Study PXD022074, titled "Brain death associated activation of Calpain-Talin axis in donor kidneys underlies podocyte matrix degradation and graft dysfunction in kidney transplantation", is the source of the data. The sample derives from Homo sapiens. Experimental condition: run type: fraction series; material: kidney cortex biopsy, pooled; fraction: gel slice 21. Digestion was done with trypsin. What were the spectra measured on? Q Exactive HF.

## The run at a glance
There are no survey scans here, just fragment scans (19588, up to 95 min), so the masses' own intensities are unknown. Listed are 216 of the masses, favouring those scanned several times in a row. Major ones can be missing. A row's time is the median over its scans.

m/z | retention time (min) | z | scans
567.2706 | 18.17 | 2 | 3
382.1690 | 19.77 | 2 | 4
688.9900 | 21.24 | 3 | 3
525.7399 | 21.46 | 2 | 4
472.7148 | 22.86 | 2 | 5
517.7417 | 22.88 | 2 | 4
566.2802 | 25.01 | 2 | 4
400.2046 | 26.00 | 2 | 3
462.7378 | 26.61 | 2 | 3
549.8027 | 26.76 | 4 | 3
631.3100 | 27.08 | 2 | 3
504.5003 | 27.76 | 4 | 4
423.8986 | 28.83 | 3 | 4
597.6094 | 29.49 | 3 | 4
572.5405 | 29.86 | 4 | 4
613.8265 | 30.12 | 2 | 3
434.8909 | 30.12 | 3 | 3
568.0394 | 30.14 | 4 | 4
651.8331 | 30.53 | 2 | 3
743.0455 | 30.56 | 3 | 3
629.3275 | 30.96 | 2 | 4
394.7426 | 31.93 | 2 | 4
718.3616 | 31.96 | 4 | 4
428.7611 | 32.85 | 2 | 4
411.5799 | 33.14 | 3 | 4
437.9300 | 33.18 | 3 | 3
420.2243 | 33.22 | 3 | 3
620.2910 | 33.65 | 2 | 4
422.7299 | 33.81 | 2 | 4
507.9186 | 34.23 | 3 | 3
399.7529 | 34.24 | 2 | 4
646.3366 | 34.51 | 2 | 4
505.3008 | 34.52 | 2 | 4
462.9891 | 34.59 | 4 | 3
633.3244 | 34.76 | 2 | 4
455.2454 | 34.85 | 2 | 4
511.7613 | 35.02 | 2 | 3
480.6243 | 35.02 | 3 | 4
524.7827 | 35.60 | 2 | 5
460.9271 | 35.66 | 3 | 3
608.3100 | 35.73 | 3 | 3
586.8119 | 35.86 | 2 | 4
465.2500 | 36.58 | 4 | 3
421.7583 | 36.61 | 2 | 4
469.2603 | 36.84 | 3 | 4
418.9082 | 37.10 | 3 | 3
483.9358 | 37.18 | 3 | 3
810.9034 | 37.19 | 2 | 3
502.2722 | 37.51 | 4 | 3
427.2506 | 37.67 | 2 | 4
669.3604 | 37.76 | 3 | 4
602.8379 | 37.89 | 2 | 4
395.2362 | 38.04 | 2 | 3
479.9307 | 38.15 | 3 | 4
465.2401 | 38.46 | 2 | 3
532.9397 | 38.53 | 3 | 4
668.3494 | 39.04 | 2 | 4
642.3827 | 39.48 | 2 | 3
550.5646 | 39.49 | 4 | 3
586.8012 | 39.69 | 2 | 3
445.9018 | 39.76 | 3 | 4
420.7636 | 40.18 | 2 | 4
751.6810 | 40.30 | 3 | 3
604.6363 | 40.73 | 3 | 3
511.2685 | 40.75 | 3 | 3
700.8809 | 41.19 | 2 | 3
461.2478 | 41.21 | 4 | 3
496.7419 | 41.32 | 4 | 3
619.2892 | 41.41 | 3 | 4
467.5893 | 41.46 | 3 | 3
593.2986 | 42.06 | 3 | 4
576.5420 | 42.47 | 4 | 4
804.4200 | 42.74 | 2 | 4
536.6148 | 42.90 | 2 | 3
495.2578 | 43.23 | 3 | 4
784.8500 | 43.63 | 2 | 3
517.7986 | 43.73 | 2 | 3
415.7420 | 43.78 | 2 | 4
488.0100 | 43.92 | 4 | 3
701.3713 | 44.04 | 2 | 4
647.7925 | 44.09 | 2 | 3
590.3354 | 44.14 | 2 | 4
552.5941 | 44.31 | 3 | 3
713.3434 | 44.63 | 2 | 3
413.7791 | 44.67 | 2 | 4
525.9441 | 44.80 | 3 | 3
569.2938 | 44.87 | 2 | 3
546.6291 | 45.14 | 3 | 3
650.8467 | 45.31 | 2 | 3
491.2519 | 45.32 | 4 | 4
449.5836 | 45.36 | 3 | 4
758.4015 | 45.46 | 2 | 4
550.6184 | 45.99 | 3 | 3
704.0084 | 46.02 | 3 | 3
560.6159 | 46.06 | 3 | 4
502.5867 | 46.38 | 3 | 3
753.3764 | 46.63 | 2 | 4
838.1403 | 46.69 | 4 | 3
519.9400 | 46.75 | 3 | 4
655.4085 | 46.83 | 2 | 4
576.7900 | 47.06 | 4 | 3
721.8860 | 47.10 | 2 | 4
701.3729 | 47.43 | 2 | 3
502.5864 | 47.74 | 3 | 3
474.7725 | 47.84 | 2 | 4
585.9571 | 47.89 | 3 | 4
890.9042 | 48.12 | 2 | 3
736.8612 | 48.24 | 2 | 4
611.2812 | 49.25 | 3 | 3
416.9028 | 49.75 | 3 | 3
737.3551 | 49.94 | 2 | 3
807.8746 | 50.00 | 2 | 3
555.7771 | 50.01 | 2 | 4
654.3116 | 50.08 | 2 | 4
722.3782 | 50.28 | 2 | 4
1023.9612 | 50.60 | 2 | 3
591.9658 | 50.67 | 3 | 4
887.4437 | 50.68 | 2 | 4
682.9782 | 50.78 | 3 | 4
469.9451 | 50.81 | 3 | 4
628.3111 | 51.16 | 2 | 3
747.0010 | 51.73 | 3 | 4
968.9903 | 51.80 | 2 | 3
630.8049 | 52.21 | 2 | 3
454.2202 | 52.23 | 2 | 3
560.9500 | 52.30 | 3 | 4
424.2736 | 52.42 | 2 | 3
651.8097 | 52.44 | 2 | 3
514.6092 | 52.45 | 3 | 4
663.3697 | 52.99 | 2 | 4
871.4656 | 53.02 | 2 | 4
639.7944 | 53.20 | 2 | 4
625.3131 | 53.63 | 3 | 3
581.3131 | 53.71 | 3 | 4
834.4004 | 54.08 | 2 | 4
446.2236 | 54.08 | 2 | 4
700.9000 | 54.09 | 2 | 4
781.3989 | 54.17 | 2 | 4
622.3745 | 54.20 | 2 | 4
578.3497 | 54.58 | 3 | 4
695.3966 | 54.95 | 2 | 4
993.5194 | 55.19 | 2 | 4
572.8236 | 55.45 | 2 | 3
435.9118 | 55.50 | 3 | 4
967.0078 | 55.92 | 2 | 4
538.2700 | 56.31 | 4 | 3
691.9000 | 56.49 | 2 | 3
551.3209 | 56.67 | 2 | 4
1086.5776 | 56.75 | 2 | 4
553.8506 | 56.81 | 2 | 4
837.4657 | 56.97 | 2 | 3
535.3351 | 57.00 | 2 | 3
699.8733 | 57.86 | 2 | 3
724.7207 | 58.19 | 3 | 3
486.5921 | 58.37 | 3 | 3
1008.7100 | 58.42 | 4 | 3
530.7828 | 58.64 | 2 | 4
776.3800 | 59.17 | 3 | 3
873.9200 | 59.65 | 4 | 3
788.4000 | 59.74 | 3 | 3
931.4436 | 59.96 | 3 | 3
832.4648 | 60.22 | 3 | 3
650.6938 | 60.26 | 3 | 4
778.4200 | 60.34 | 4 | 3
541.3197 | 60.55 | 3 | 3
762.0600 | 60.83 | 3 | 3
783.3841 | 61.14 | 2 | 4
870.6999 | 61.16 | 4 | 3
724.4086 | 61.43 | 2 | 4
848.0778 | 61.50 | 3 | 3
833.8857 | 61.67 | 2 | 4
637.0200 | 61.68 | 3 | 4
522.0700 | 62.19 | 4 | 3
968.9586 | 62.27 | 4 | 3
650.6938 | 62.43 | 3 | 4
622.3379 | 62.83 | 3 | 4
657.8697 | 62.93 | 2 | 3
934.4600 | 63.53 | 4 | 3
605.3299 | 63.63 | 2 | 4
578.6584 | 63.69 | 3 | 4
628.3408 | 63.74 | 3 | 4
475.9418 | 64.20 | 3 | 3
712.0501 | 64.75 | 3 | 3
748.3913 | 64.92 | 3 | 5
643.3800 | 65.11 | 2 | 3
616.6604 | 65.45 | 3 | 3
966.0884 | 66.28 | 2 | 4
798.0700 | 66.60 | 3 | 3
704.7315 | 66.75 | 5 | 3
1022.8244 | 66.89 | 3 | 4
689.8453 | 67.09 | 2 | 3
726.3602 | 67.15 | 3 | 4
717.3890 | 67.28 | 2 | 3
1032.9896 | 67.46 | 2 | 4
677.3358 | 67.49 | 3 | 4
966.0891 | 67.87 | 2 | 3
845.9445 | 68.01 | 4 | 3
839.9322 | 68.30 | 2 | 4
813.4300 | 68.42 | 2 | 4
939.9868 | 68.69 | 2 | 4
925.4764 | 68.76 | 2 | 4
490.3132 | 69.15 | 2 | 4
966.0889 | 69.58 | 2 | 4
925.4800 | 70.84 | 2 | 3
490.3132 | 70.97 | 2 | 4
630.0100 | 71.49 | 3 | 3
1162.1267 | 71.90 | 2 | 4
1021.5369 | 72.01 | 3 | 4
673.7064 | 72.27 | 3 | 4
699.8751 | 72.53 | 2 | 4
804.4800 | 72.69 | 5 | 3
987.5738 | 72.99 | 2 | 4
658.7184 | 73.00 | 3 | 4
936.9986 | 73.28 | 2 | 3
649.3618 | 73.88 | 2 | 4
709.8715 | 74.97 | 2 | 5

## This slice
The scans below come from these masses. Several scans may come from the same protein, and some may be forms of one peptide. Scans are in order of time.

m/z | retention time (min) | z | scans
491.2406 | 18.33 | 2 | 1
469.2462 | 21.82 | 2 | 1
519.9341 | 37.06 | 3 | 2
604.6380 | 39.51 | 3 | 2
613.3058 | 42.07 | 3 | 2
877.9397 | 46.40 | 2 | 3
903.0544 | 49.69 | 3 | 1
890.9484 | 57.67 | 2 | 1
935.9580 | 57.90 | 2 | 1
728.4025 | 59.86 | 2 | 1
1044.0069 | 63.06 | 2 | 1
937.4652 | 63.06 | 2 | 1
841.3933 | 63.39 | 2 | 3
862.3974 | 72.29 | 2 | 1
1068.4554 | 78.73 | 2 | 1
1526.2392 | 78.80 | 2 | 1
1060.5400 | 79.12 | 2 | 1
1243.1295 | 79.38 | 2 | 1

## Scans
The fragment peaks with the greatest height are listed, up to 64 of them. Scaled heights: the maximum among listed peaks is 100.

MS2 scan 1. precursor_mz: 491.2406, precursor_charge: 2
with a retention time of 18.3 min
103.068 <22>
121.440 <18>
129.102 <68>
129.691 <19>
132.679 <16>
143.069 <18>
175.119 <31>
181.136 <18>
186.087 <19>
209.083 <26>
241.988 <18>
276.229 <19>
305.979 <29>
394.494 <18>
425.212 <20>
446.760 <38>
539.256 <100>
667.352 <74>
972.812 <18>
Labelled peaks:
- y_1, 175.119
- y_3, 425.212
- y_4, 539.256
- y_5, 667.352
- b_3, 186.087
Peptide call: GGAEKNSYR
Probability: 99%
Alternative assignments: none close

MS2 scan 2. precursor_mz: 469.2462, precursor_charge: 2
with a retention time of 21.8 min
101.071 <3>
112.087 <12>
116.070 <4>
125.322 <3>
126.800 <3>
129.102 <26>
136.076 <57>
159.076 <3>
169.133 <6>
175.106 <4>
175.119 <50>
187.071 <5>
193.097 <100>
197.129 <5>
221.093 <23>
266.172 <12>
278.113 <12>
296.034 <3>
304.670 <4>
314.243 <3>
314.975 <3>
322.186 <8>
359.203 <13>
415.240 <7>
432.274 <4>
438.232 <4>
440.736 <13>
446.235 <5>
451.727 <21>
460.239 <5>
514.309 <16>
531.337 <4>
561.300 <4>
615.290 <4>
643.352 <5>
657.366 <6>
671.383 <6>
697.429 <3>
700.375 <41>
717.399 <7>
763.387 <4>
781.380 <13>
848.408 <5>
Labelled peaks:
- y_1, 175.119
- y_3, 432.274
- y_4, 531.337
- y_4^2, 266.172
- y_6, 717.399
- y_6^2, 359.203
- y_7^2, 440.736
- b_2, 221.093
- b_3, 278.113
- y_3-NH3, 415.240
- y_4-NH3, 514.309
- y_5-NH3, 643.352
- y_5-NH3^2, 322.186
- y_6-NH3, 700.375
- a_2, 193.097
- prec-H2O^2, 460.239
- internal GE-CO, 159.076
- internal GE, 187.071
- R-NH3 immonium, 112.087
- Y immonium, 136.076
Peptide call: GYGEVTRR
Probability: 99%
Alternative assignments: none close

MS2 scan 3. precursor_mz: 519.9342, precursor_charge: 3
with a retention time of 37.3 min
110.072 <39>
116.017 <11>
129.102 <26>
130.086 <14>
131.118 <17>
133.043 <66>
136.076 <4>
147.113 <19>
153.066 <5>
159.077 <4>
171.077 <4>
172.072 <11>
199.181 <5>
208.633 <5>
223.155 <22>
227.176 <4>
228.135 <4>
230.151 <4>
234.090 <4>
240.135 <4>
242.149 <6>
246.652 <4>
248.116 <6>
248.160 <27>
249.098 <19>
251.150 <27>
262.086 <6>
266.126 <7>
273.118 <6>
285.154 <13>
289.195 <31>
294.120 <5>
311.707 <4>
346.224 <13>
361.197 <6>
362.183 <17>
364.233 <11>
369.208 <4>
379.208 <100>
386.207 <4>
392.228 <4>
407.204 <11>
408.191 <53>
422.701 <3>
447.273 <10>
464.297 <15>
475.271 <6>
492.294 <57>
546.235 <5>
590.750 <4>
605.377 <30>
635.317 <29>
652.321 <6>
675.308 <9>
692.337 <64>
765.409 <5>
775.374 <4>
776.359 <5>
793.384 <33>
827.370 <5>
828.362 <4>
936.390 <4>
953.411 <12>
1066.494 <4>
Labelled peaks:
- y_1, 147.113
- y_2, 248.160
- y_3, 408.191
- y_5, 635.317
- y_6, 692.337
- y_7, 793.384
- y_8, 953.411
- y_9, 1066.494
- b_2, 242.149
- b_3, 379.208
- b_4, 492.294
- b_4^2, 246.652
- b_5, 605.377
- b_6, 765.409
- y_1-H2O, 129.102
- y_1-NH3, 130.086
- y_2-H2O, 230.151
- y_6-NH3, 675.308
- y_7-H2O, 775.374
- y_7-NH3, 776.359
- y_8-NH3, 936.390
- b_3-H2O, 361.197
- b_3-NH3, 362.183
- b_4-NH3, 475.271
- a_4, 464.297
- internal TG, 159.077
- internal GN, 172.072
- internal IL-CO, 199.181
- internal HI-CO, 223.155
- internal IL, 227.176
- internal NL, 228.135
- internal C(cam)T-CO, 234.090
- internal HI, 251.150
- internal C(cam)T, 262.086
- internal QH, 266.126
- internal TGN, 273.118
- internal GNL, 285.154
- internal HIL, 364.233
- H immonium, 110.072
- C(cam) immonium, 133.043
Peptide call: IQHILC(cam)TGNLC(cam)TK
Probability: 99%
Alternative assignments: none close

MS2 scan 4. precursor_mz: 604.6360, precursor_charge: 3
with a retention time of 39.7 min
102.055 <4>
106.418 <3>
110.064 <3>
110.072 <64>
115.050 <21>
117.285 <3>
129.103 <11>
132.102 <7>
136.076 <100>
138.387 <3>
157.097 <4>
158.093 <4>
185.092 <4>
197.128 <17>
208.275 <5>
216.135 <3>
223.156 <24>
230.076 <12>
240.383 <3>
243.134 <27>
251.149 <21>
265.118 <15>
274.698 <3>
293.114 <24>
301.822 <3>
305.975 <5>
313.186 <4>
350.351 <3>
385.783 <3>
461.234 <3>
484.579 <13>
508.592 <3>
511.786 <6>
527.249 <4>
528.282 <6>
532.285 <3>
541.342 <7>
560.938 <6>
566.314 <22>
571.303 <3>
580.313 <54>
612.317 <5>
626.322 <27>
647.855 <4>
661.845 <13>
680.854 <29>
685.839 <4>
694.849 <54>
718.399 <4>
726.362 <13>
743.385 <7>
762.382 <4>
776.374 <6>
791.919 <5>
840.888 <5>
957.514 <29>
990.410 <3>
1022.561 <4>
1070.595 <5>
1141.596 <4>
Labelled peaks:
- y_1, 132.102
- y_9, 1141.596
- y_9^2, 571.303
- y_12^2, 743.385
- y_13^2, 791.919
- y_13^3, 528.282
- b_2, 115.050
- b_3, 230.076
- b_10^2, 527.249
- b_12^2, 626.322
- b_13^2, 694.849
- b_14^2, 776.374
- b_15^2, 840.888
- y_2-H2O, 243.134
- b_13-H2O^2, 685.839
- internal PS-CO, 157.097
- internal PS, 185.092
- internal SK, 216.135
- internal YE-CO, 265.118
- internal YE, 293.114
- internal PSK, 313.186
- internal PERVVH, 718.399
- E immonium, 102.055
- H immonium, 110.072
- Y immonium, 136.076
Peptide call: GGDPSKEPERVVHYEI
Probability: 99%
Alternative assignments: none close

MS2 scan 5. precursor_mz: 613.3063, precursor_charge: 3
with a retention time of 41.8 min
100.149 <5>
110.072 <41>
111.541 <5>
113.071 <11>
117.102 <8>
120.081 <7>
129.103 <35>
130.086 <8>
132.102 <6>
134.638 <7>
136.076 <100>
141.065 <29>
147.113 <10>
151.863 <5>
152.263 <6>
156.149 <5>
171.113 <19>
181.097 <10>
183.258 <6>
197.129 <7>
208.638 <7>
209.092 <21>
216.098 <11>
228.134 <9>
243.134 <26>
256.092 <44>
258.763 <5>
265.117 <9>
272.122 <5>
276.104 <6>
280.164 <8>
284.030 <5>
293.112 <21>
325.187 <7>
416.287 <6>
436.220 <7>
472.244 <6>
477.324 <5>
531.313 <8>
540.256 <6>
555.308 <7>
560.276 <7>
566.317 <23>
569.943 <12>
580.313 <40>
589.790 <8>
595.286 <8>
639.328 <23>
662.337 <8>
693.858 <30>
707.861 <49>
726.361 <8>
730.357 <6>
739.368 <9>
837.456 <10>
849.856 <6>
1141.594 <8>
Against scan 4, the neutral mass is about 26.01 Da heavier. Shared peaks include that scan's y_1 and y_9. Moved by the same mass, divided by the ion's charge: scan 4's b_2 to 141.065, b_3 to 256.092, b_10^2 to 540.256, b_12^2 to 639.328, b_13^2 to 707.861.
Labelled peaks:
- y_1, 132.102
- y_9, 1141.594
- b_2, 141.065
- b_3, 256.092
- b_10^2, 540.256
- b_11^2, 589.790
- b_12^2, 639.328
- b_13^2, 707.861
- y_2-H2O, 243.134
- a_2, 113.071
- internal YE-CO, 265.117
- internal YE, 293.112
- H immonium, 110.072
- Y immonium, 136.076
Peptide call: (+26)-GGDPSKEPERVVHYEI
Probability: 85%
Alternative assignments: none close

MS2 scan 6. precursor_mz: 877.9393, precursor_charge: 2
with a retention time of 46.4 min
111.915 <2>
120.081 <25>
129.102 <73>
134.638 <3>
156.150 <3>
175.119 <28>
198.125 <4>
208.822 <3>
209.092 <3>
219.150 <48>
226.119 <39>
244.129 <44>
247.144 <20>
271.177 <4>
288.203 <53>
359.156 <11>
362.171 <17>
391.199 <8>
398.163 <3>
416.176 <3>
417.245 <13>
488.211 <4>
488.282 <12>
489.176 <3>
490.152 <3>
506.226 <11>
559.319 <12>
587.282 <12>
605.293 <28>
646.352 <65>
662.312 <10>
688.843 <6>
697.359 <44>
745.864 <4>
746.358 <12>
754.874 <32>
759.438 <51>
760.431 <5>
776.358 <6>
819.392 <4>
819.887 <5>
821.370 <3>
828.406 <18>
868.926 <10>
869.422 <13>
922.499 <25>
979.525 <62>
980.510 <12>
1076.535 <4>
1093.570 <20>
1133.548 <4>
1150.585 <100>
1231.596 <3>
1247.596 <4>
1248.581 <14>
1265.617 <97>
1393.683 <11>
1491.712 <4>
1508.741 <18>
Labelled peaks:
- y_1, 175.119
- y_2, 288.203
- y_3, 417.245
- y_4, 488.282
- y_5, 559.319
- y_6, 646.352
- y_7, 759.438
- y_8, 922.499
- y_9, 979.525
- y_10, 1093.570
- y_11, 1150.585
- y_12, 1265.617
- y_13^2, 697.359
- y_14, 1508.741
- y_14^2, 754.874
- y_15^2, 828.406
- b_2, 247.144
- b_3, 362.171
- b_5, 605.293
- b_6, 662.312
- b_7, 776.358
- y_2-NH3, 271.177
- y_10-NH3, 1076.535
- y_11-NH3, 1133.548
- y_12-H2O, 1247.596
- y_12-NH3, 1248.581
- y_13-NH3^2, 688.843
- y_14-NH3, 1491.712
- y_14-H2O^2, 745.864
- y_14-NH3^2, 746.358
- y_15-H2O^2, 819.392
- y_15-NH3^2, 819.887
- b_5-H2O, 587.282
- a_2, 219.150
- prec-H2O^2, 868.926
- prec-NH3^2, 869.422
- internal DK, 244.129
- internal DKD, 359.156
- internal FDK, 391.199
- internal DKDG, 416.176
- internal FDKD, 506.226
- F immonium, 120.081
Peptide call: VFDKDGNGYISAAELR
Probability: 99%
Alternative assignments: none close

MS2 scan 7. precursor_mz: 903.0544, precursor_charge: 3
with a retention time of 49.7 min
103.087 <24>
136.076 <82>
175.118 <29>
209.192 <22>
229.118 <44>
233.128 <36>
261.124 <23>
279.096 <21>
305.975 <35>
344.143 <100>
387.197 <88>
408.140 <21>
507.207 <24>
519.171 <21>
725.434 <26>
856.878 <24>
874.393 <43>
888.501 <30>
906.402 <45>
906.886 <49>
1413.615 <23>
Labelled peaks:
- y_1, 175.118
- y_3, 387.197
- y_6, 725.434
- y_7, 888.501
- y_16^2, 906.402
- b_2, 229.118
- b_3, 344.143
- b_4, 507.207
- y_16-CH4SO^2, 874.393
- internal PY-CO, 233.128
- internal PY, 261.124
- internal DY, 279.096
- internal EDY, 408.140
- Y immonium, 136.076
Peptide call: VEDYEPYPDDGM(ox)GYGDYPKLPDR
Probability: 90%
Alternative assignments: none close

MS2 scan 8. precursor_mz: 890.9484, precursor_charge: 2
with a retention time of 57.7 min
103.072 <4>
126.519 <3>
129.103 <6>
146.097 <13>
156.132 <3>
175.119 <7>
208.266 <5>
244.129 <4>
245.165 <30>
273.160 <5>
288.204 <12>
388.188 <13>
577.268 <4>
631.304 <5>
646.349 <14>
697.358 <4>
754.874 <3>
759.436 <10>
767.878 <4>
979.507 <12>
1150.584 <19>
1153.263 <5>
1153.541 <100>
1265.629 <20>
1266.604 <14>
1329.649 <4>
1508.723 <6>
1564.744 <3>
Relative to scan 6, the neutral mass is about 26.02 Da heavier. Shared peaks include scan 6's y_6, y_7, y_9, y_11, y_12, y_13^2, y_14 and y_14^2. Moved by the same mass: scan 6's b_2 to 273.160, b_3 to 388.188, b_5 to 631.304.
Labelled peaks:
- y_1, 175.119
- y_2, 288.204
- y_6, 646.349
- y_7, 759.436
- y_9, 979.507
- y_11, 1150.584
- y_12, 1265.629
- y_13^2, 697.358
- y_14, 1508.723
- y_14^2, 754.874
- b_2, 273.160
- b_3, 388.188
- b_5, 631.304
- a_2, 245.165
- internal DK, 244.129
Peptide call: (+26)-VFDKDGNGYISAAELR
Probability: 85%
Alternative assignments: none close

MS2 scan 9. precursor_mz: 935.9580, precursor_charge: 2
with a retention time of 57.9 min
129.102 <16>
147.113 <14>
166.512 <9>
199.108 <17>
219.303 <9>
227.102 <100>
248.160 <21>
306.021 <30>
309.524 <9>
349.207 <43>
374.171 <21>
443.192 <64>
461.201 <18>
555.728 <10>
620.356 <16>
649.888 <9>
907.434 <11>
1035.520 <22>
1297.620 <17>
Labelled peaks:
- y_1, 147.113
- y_2, 248.160
- y_3, 349.207
- y_6, 620.356
- y_9, 907.434
- y_10, 1035.520
- y_12, 1297.620
- b_2, 227.102
- b_3, 374.171
- b_4, 461.201
- y_1-H2O, 129.102
- b_4-H2O, 443.192
- a_2, 199.108
Peptide call: (+26)-EAFSLFDKDGDGTITTK
Probability: 90%
Alternative assignments: none close

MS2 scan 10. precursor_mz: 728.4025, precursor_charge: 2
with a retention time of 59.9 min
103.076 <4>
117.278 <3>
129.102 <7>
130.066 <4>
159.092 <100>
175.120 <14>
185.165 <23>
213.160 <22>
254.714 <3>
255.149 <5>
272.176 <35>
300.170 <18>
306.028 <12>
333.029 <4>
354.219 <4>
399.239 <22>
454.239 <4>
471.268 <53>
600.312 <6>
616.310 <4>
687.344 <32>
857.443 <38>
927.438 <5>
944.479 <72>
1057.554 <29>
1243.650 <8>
Labelled peaks:
- y_1, 175.120
- y_5, 471.268
- y_6, 600.312
- y_7, 687.344
- y_9, 857.443
- y_10, 944.479
- y_11, 1057.554
- y_12, 1243.650
- b_2, 213.160
- b_3, 399.239
- y_3-NH3, 300.170
- y_5-NH3, 454.239
- a_2, 185.165
- W immonium, 159.092
Peptide call: VLWLSGLSEPGAAR
Probability: 99%
Alternative assignments: none close

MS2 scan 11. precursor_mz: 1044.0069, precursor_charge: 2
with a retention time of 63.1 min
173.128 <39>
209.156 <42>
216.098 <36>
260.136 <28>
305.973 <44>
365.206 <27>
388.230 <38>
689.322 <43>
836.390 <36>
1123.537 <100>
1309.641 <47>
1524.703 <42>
Labelled peaks:
- y_3, 388.230
- y_6, 689.322
- y_7, 836.390
- y_10, 1123.537
- y_12, 1309.641
- a_2, 173.128
- internal NT, 216.098
Peptide call: TVNTFSQSVSSLFGEDNVR
Probability: 90%
Alternative assignments: none close

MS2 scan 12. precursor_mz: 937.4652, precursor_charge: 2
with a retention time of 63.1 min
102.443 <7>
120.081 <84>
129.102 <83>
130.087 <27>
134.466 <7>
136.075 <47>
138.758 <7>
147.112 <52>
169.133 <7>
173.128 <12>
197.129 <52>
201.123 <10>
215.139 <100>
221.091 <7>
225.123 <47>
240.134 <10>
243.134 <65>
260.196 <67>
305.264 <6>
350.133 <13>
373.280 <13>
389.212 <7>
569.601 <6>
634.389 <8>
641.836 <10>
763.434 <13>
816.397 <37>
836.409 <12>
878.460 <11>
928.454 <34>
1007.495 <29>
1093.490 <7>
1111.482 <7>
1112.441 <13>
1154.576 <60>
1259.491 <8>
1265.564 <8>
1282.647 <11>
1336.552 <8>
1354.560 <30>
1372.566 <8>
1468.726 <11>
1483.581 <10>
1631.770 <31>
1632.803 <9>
Labelled peaks:
- y_1, 147.112
- y_2, 260.196
- y_3, 373.280
- y_5, 634.389
- y_6, 763.434
- y_7, 878.460
- y_8, 1007.495
- y_9, 1154.576
- y_10, 1282.647
- y_10^2, 641.836
- y_12, 1468.726
- y_13, 1631.770
- y_13^2, 816.397
- b_2, 243.134
- b_9, 1111.482
- b_11, 1354.560
- y_1-H2O, 129.102
- y_1-NH3, 130.087
- b_2-H2O, 225.123
- b_9-H2O, 1093.490
- b_11-H2O, 1336.552
- a_2, 215.139
- prec-H2O^2, 928.454
- internal YG, 221.091
- internal YGE, 350.133
- F immonium, 120.081
- Y immonium, 136.075
Peptide call: (ac)-SIYGEKFEDENFILK
Probability: 85%
Alternative assignments: none close

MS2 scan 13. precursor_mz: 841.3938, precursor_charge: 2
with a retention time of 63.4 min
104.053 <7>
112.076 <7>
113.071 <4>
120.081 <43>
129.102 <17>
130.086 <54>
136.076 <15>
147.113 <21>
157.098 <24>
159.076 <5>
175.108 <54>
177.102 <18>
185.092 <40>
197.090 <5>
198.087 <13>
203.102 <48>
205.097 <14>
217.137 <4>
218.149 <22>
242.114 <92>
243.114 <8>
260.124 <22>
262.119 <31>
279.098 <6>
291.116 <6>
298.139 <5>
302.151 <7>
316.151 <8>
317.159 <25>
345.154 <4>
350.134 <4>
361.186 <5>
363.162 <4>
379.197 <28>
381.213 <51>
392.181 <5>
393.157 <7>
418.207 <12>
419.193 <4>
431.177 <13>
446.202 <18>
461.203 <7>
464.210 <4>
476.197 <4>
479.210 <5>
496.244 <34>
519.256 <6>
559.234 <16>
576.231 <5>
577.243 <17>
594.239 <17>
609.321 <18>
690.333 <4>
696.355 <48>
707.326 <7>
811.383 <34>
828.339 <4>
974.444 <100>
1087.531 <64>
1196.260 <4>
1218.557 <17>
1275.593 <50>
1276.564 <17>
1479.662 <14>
Labelled peaks:
- y_1, 147.113
- y_2, 218.149
- y_3, 381.213
- y_4, 496.244
- y_5, 609.321
- y_6, 696.355
- y_7, 811.383
- y_8, 974.444
- y_9, 1087.531
- y_10, 1218.557
- y_11, 1275.593
- b_2, 203.102
- b_3, 260.124
- b_5, 464.210
- y_1-H2O, 129.102
- y_1-NH3, 130.086
- y_4-NH3, 479.210
- b_2-H2O, 185.092
- b_3-H2O, 242.114
- b_5-H2O, 446.202
- b_6-H2O, 577.243
- b_7-H2O, 690.333
- a_2, 175.108
- internal TG, 159.076
- internal GF-CO, 177.102
- internal GF, 205.097
- internal GFG, 262.119
- internal YD, 279.098
- internal DSL-H2O, 298.139
- internal GMI, 302.151
- internal DSL, 316.151
- internal DYA, 350.134
- internal IYD, 392.181
- internal GFGM, 393.157
- internal DSLD, 431.177
- M immonium, 104.053
- F immonium, 120.081
- Y immonium, 136.076
Peptide call: TTGFGMIYDSLDYAK
Probability: 99%
Alternative assignments: none close

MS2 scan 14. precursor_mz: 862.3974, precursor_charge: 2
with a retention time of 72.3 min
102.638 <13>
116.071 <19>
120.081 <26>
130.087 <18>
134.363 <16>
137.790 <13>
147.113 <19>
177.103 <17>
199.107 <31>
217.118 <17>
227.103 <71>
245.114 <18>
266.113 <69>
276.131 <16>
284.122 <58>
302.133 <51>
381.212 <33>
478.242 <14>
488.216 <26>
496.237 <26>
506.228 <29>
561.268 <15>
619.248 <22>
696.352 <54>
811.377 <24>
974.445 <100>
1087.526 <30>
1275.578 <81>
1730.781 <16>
Relative to scan 13, the neutral mass is about 42.01 Da heavier. Recurring here: that scan's y_1, y_3, y_4, y_6, y_7, y_8, y_9 and y_11. Shifted by that mass: that scan's b_2 to 245.114, b_3 to 302.133, b_5 to 506.228.
Labelled peaks:
- y_1, 147.113
- y_3, 381.212
- y_4, 496.237
- y_6, 696.352
- y_7, 811.377
- y_8, 974.445
- y_9, 1087.526
- y_11, 1275.578
- b_2, 245.114
- b_3, 302.133
- b_5, 506.228
- y_1-NH3, 130.087
- b_2-H2O, 227.103
- b_3-H2O, 284.122
- b_5-H2O, 488.216
- b_6-H2O, 619.248
- a_1, 116.071
- a_2, 217.118
- F immonium, 120.081
Peptide call: (ac)-TTGFGMIYDSLDYAK
Probability: 90%
Alternative assignments: none close

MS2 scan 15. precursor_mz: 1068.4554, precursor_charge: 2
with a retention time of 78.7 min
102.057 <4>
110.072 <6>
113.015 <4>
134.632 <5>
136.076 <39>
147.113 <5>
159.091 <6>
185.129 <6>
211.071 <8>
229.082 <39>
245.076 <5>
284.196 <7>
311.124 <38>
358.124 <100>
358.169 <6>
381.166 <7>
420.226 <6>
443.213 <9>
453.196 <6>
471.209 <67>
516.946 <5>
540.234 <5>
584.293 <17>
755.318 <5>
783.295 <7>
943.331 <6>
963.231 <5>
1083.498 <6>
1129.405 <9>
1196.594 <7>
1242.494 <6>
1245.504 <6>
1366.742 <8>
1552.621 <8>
Labelled peaks:
- y_2, 311.124
- y_12, 1552.621
- b_2, 229.082
- b_3, 358.124
- b_4, 471.209
- b_5, 584.293
- b_2-H2O, 211.071
- b_4-H2O, 453.196
- a_4, 443.213
- internal DE, 245.076
- internal GHW, 381.166
- E immonium, 102.057
- H immonium, 110.072
- Y immonium, 136.076
- W immonium, 159.091
Peptide call: (ac)-ADELLC(cam)WEDSAGHWLYE
Probability: 40%
Alternative assignments: none close

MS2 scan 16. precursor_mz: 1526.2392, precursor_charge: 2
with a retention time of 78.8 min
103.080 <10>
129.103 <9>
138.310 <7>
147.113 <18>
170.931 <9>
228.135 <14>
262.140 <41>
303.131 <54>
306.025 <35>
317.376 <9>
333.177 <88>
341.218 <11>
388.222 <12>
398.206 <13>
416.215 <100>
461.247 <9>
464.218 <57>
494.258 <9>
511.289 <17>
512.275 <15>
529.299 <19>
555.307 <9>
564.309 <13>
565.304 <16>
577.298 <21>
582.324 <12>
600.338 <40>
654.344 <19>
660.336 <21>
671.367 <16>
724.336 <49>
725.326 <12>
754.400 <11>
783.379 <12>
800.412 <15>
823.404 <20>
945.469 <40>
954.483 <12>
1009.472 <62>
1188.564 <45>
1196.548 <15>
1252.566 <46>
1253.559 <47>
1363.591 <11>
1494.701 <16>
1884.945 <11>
Labelled peaks:
- y_1, 147.113
- y_2, 262.140
- y_3, 333.177
- y_4, 464.218
- y_5, 577.298
- y_6, 724.336
- y_7, 823.404
- y_9, 1009.472
- y_11, 1252.566
- b_3, 303.131
- b_4, 416.215
- b_5, 529.299
- b_6, 600.338
- b_7, 671.367
- b_8, 800.412
- y_1-H2O, 129.103
- y_6-CH4SO, 660.336
- y_9-CH4SO, 945.469
- y_12-NH3, 1363.591
- y_23-NH3^2, 1253.559
- b_4-H2O, 398.206
- b_5-H2O, 511.289
- b_5-NH3, 512.275
- b_6-H2O, 582.324
- b_7-NH3, 654.344
- b_8-NH3, 783.379
- b_10-H2O, 954.483
- a_4, 388.222
- internal NL, 228.135
- internal NLL, 341.218
Peptide call: STNLLAAETASLEEQLQGWGEVM(ox)LMADK
Probability: 99%
Alternative assignments: none close

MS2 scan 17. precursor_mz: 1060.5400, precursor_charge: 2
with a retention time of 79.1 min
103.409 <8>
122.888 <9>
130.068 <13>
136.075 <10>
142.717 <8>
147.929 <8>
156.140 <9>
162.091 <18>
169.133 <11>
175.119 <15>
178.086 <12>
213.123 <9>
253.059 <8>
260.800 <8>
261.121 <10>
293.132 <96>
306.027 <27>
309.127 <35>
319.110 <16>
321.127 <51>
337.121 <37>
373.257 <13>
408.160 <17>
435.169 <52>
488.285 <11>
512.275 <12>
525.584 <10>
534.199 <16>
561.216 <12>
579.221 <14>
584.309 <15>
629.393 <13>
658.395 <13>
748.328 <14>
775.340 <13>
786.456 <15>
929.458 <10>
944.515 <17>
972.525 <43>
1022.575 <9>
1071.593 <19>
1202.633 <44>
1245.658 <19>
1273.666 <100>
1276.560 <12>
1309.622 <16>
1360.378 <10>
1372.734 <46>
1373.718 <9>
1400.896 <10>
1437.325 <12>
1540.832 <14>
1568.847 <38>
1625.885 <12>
Labelled peaks:
- y_1, 175.119
- y_3, 373.257
- y_4, 488.285
- y_6, 658.395
- y_7, 786.456
- y_8, 972.525
- y_9, 1071.593
- y_10, 1202.633
- y_11, 1273.666
- y_12, 1372.734
- y_14, 1568.847
- y_15, 1625.885
- b_2, 337.121
- b_3, 408.160
- b_7, 748.328
- b_2-H2O, 319.110
- b_5-H2O, 534.199
- a_1, 178.086
- a_2, 309.127
- Y immonium, 136.075
Peptide call: (ac)-YMASGPVVAMVWQGLDVVR
Probability: 85%
Alternative assignments: none close

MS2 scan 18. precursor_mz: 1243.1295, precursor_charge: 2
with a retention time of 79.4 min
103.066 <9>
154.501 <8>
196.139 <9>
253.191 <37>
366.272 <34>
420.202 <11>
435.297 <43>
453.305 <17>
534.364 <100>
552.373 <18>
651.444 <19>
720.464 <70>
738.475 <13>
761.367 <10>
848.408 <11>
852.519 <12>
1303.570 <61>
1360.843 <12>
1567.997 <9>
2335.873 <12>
Labelled peaks:
- y_4, 420.202
- y_8, 761.367
- y_9, 848.408
- y_13, 1303.570
- b_2, 253.191
- b_3, 366.272
- b_4, 453.305
- b_5, 552.373
- b_6, 651.444
- b_7, 738.475
- b_4-H2O, 435.297
- b_5-H2O, 534.364
- b_7-H2O, 720.464
Peptide call: (+26)-ILLSVVSMLAEPNDESGANVDASK
Probability: 40%
Alternative assignments: none close

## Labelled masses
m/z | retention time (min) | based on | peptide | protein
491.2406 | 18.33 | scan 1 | GGAEKNSYR | BRI3BP
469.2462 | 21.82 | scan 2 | GYGEVTRR | TIMM21
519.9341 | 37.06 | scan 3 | IQHILC(cam)TGNLC(cam)TK | VPS29
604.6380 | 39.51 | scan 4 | GGDPSKEPERVVHYEI | NDUFB8
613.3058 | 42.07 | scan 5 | (+26)-GGDPSKEPERVVHYEI | NDUFB8
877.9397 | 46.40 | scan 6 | VFDKDGNGYISAAELR | CALM1
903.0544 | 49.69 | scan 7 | VEDYEPYPDDGM(ox)GYGDYPKLPDR | NDUFB8
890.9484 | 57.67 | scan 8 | (+26)-VFDKDGNGYISAAELR | CALM1
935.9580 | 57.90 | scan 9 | (+26)-EAFSLFDKDGDGTITTK | CALM1
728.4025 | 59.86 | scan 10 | VLWLSGLSEPGAAR | CIAO2A
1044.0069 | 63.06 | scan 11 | TVNTFSQSVSSLFGEDNVR | BRI3BP
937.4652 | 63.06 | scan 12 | (ac)-SIYGEKFEDENFILK | PPIA
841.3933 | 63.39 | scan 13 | TTGFGMIYDSLDYAK | RPS24
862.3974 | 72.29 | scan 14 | (ac)-TTGFGMIYDSLDYAK | RPS24
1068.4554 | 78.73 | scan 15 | (ac)-ADELLC(cam)WEDSAGHWLYE (only a guess) | NME3, if the peptide is right
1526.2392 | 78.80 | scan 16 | STNLLAAETASLEEQLQGWGEVM(ox)LMADK | ARL6IP1
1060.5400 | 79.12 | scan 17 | (ac)-YMASGPVVAMVWQGLDVVR | NME3
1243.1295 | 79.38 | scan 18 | (+26)-ILLSVVSMLAEPNDESGANVDASK (only a guess) | UBE2G2, if the peptide is right

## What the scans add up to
- Scans 1 and 11: 2 peptides of BRI3-binding protein (BRI3BP, Q8WY22). These scans cover residues 39-47 and 49-67 of its 251 residues.
- Scans 4, 5 and 7: 2 peptides of NADH dehydrogenase [ubiquinone] 1 beta subcomplex subunit 8, mitochondrial (NDUFB8, O95169). These scans cover residues 59-81 and 171-186 of its 186 residues.
- Scans 6, 8 and 9: 2 peptides of Calmodulin-1 (CALM1, P0DP23). These scans cover residues 15-31 and 92-107 of its 149 residues.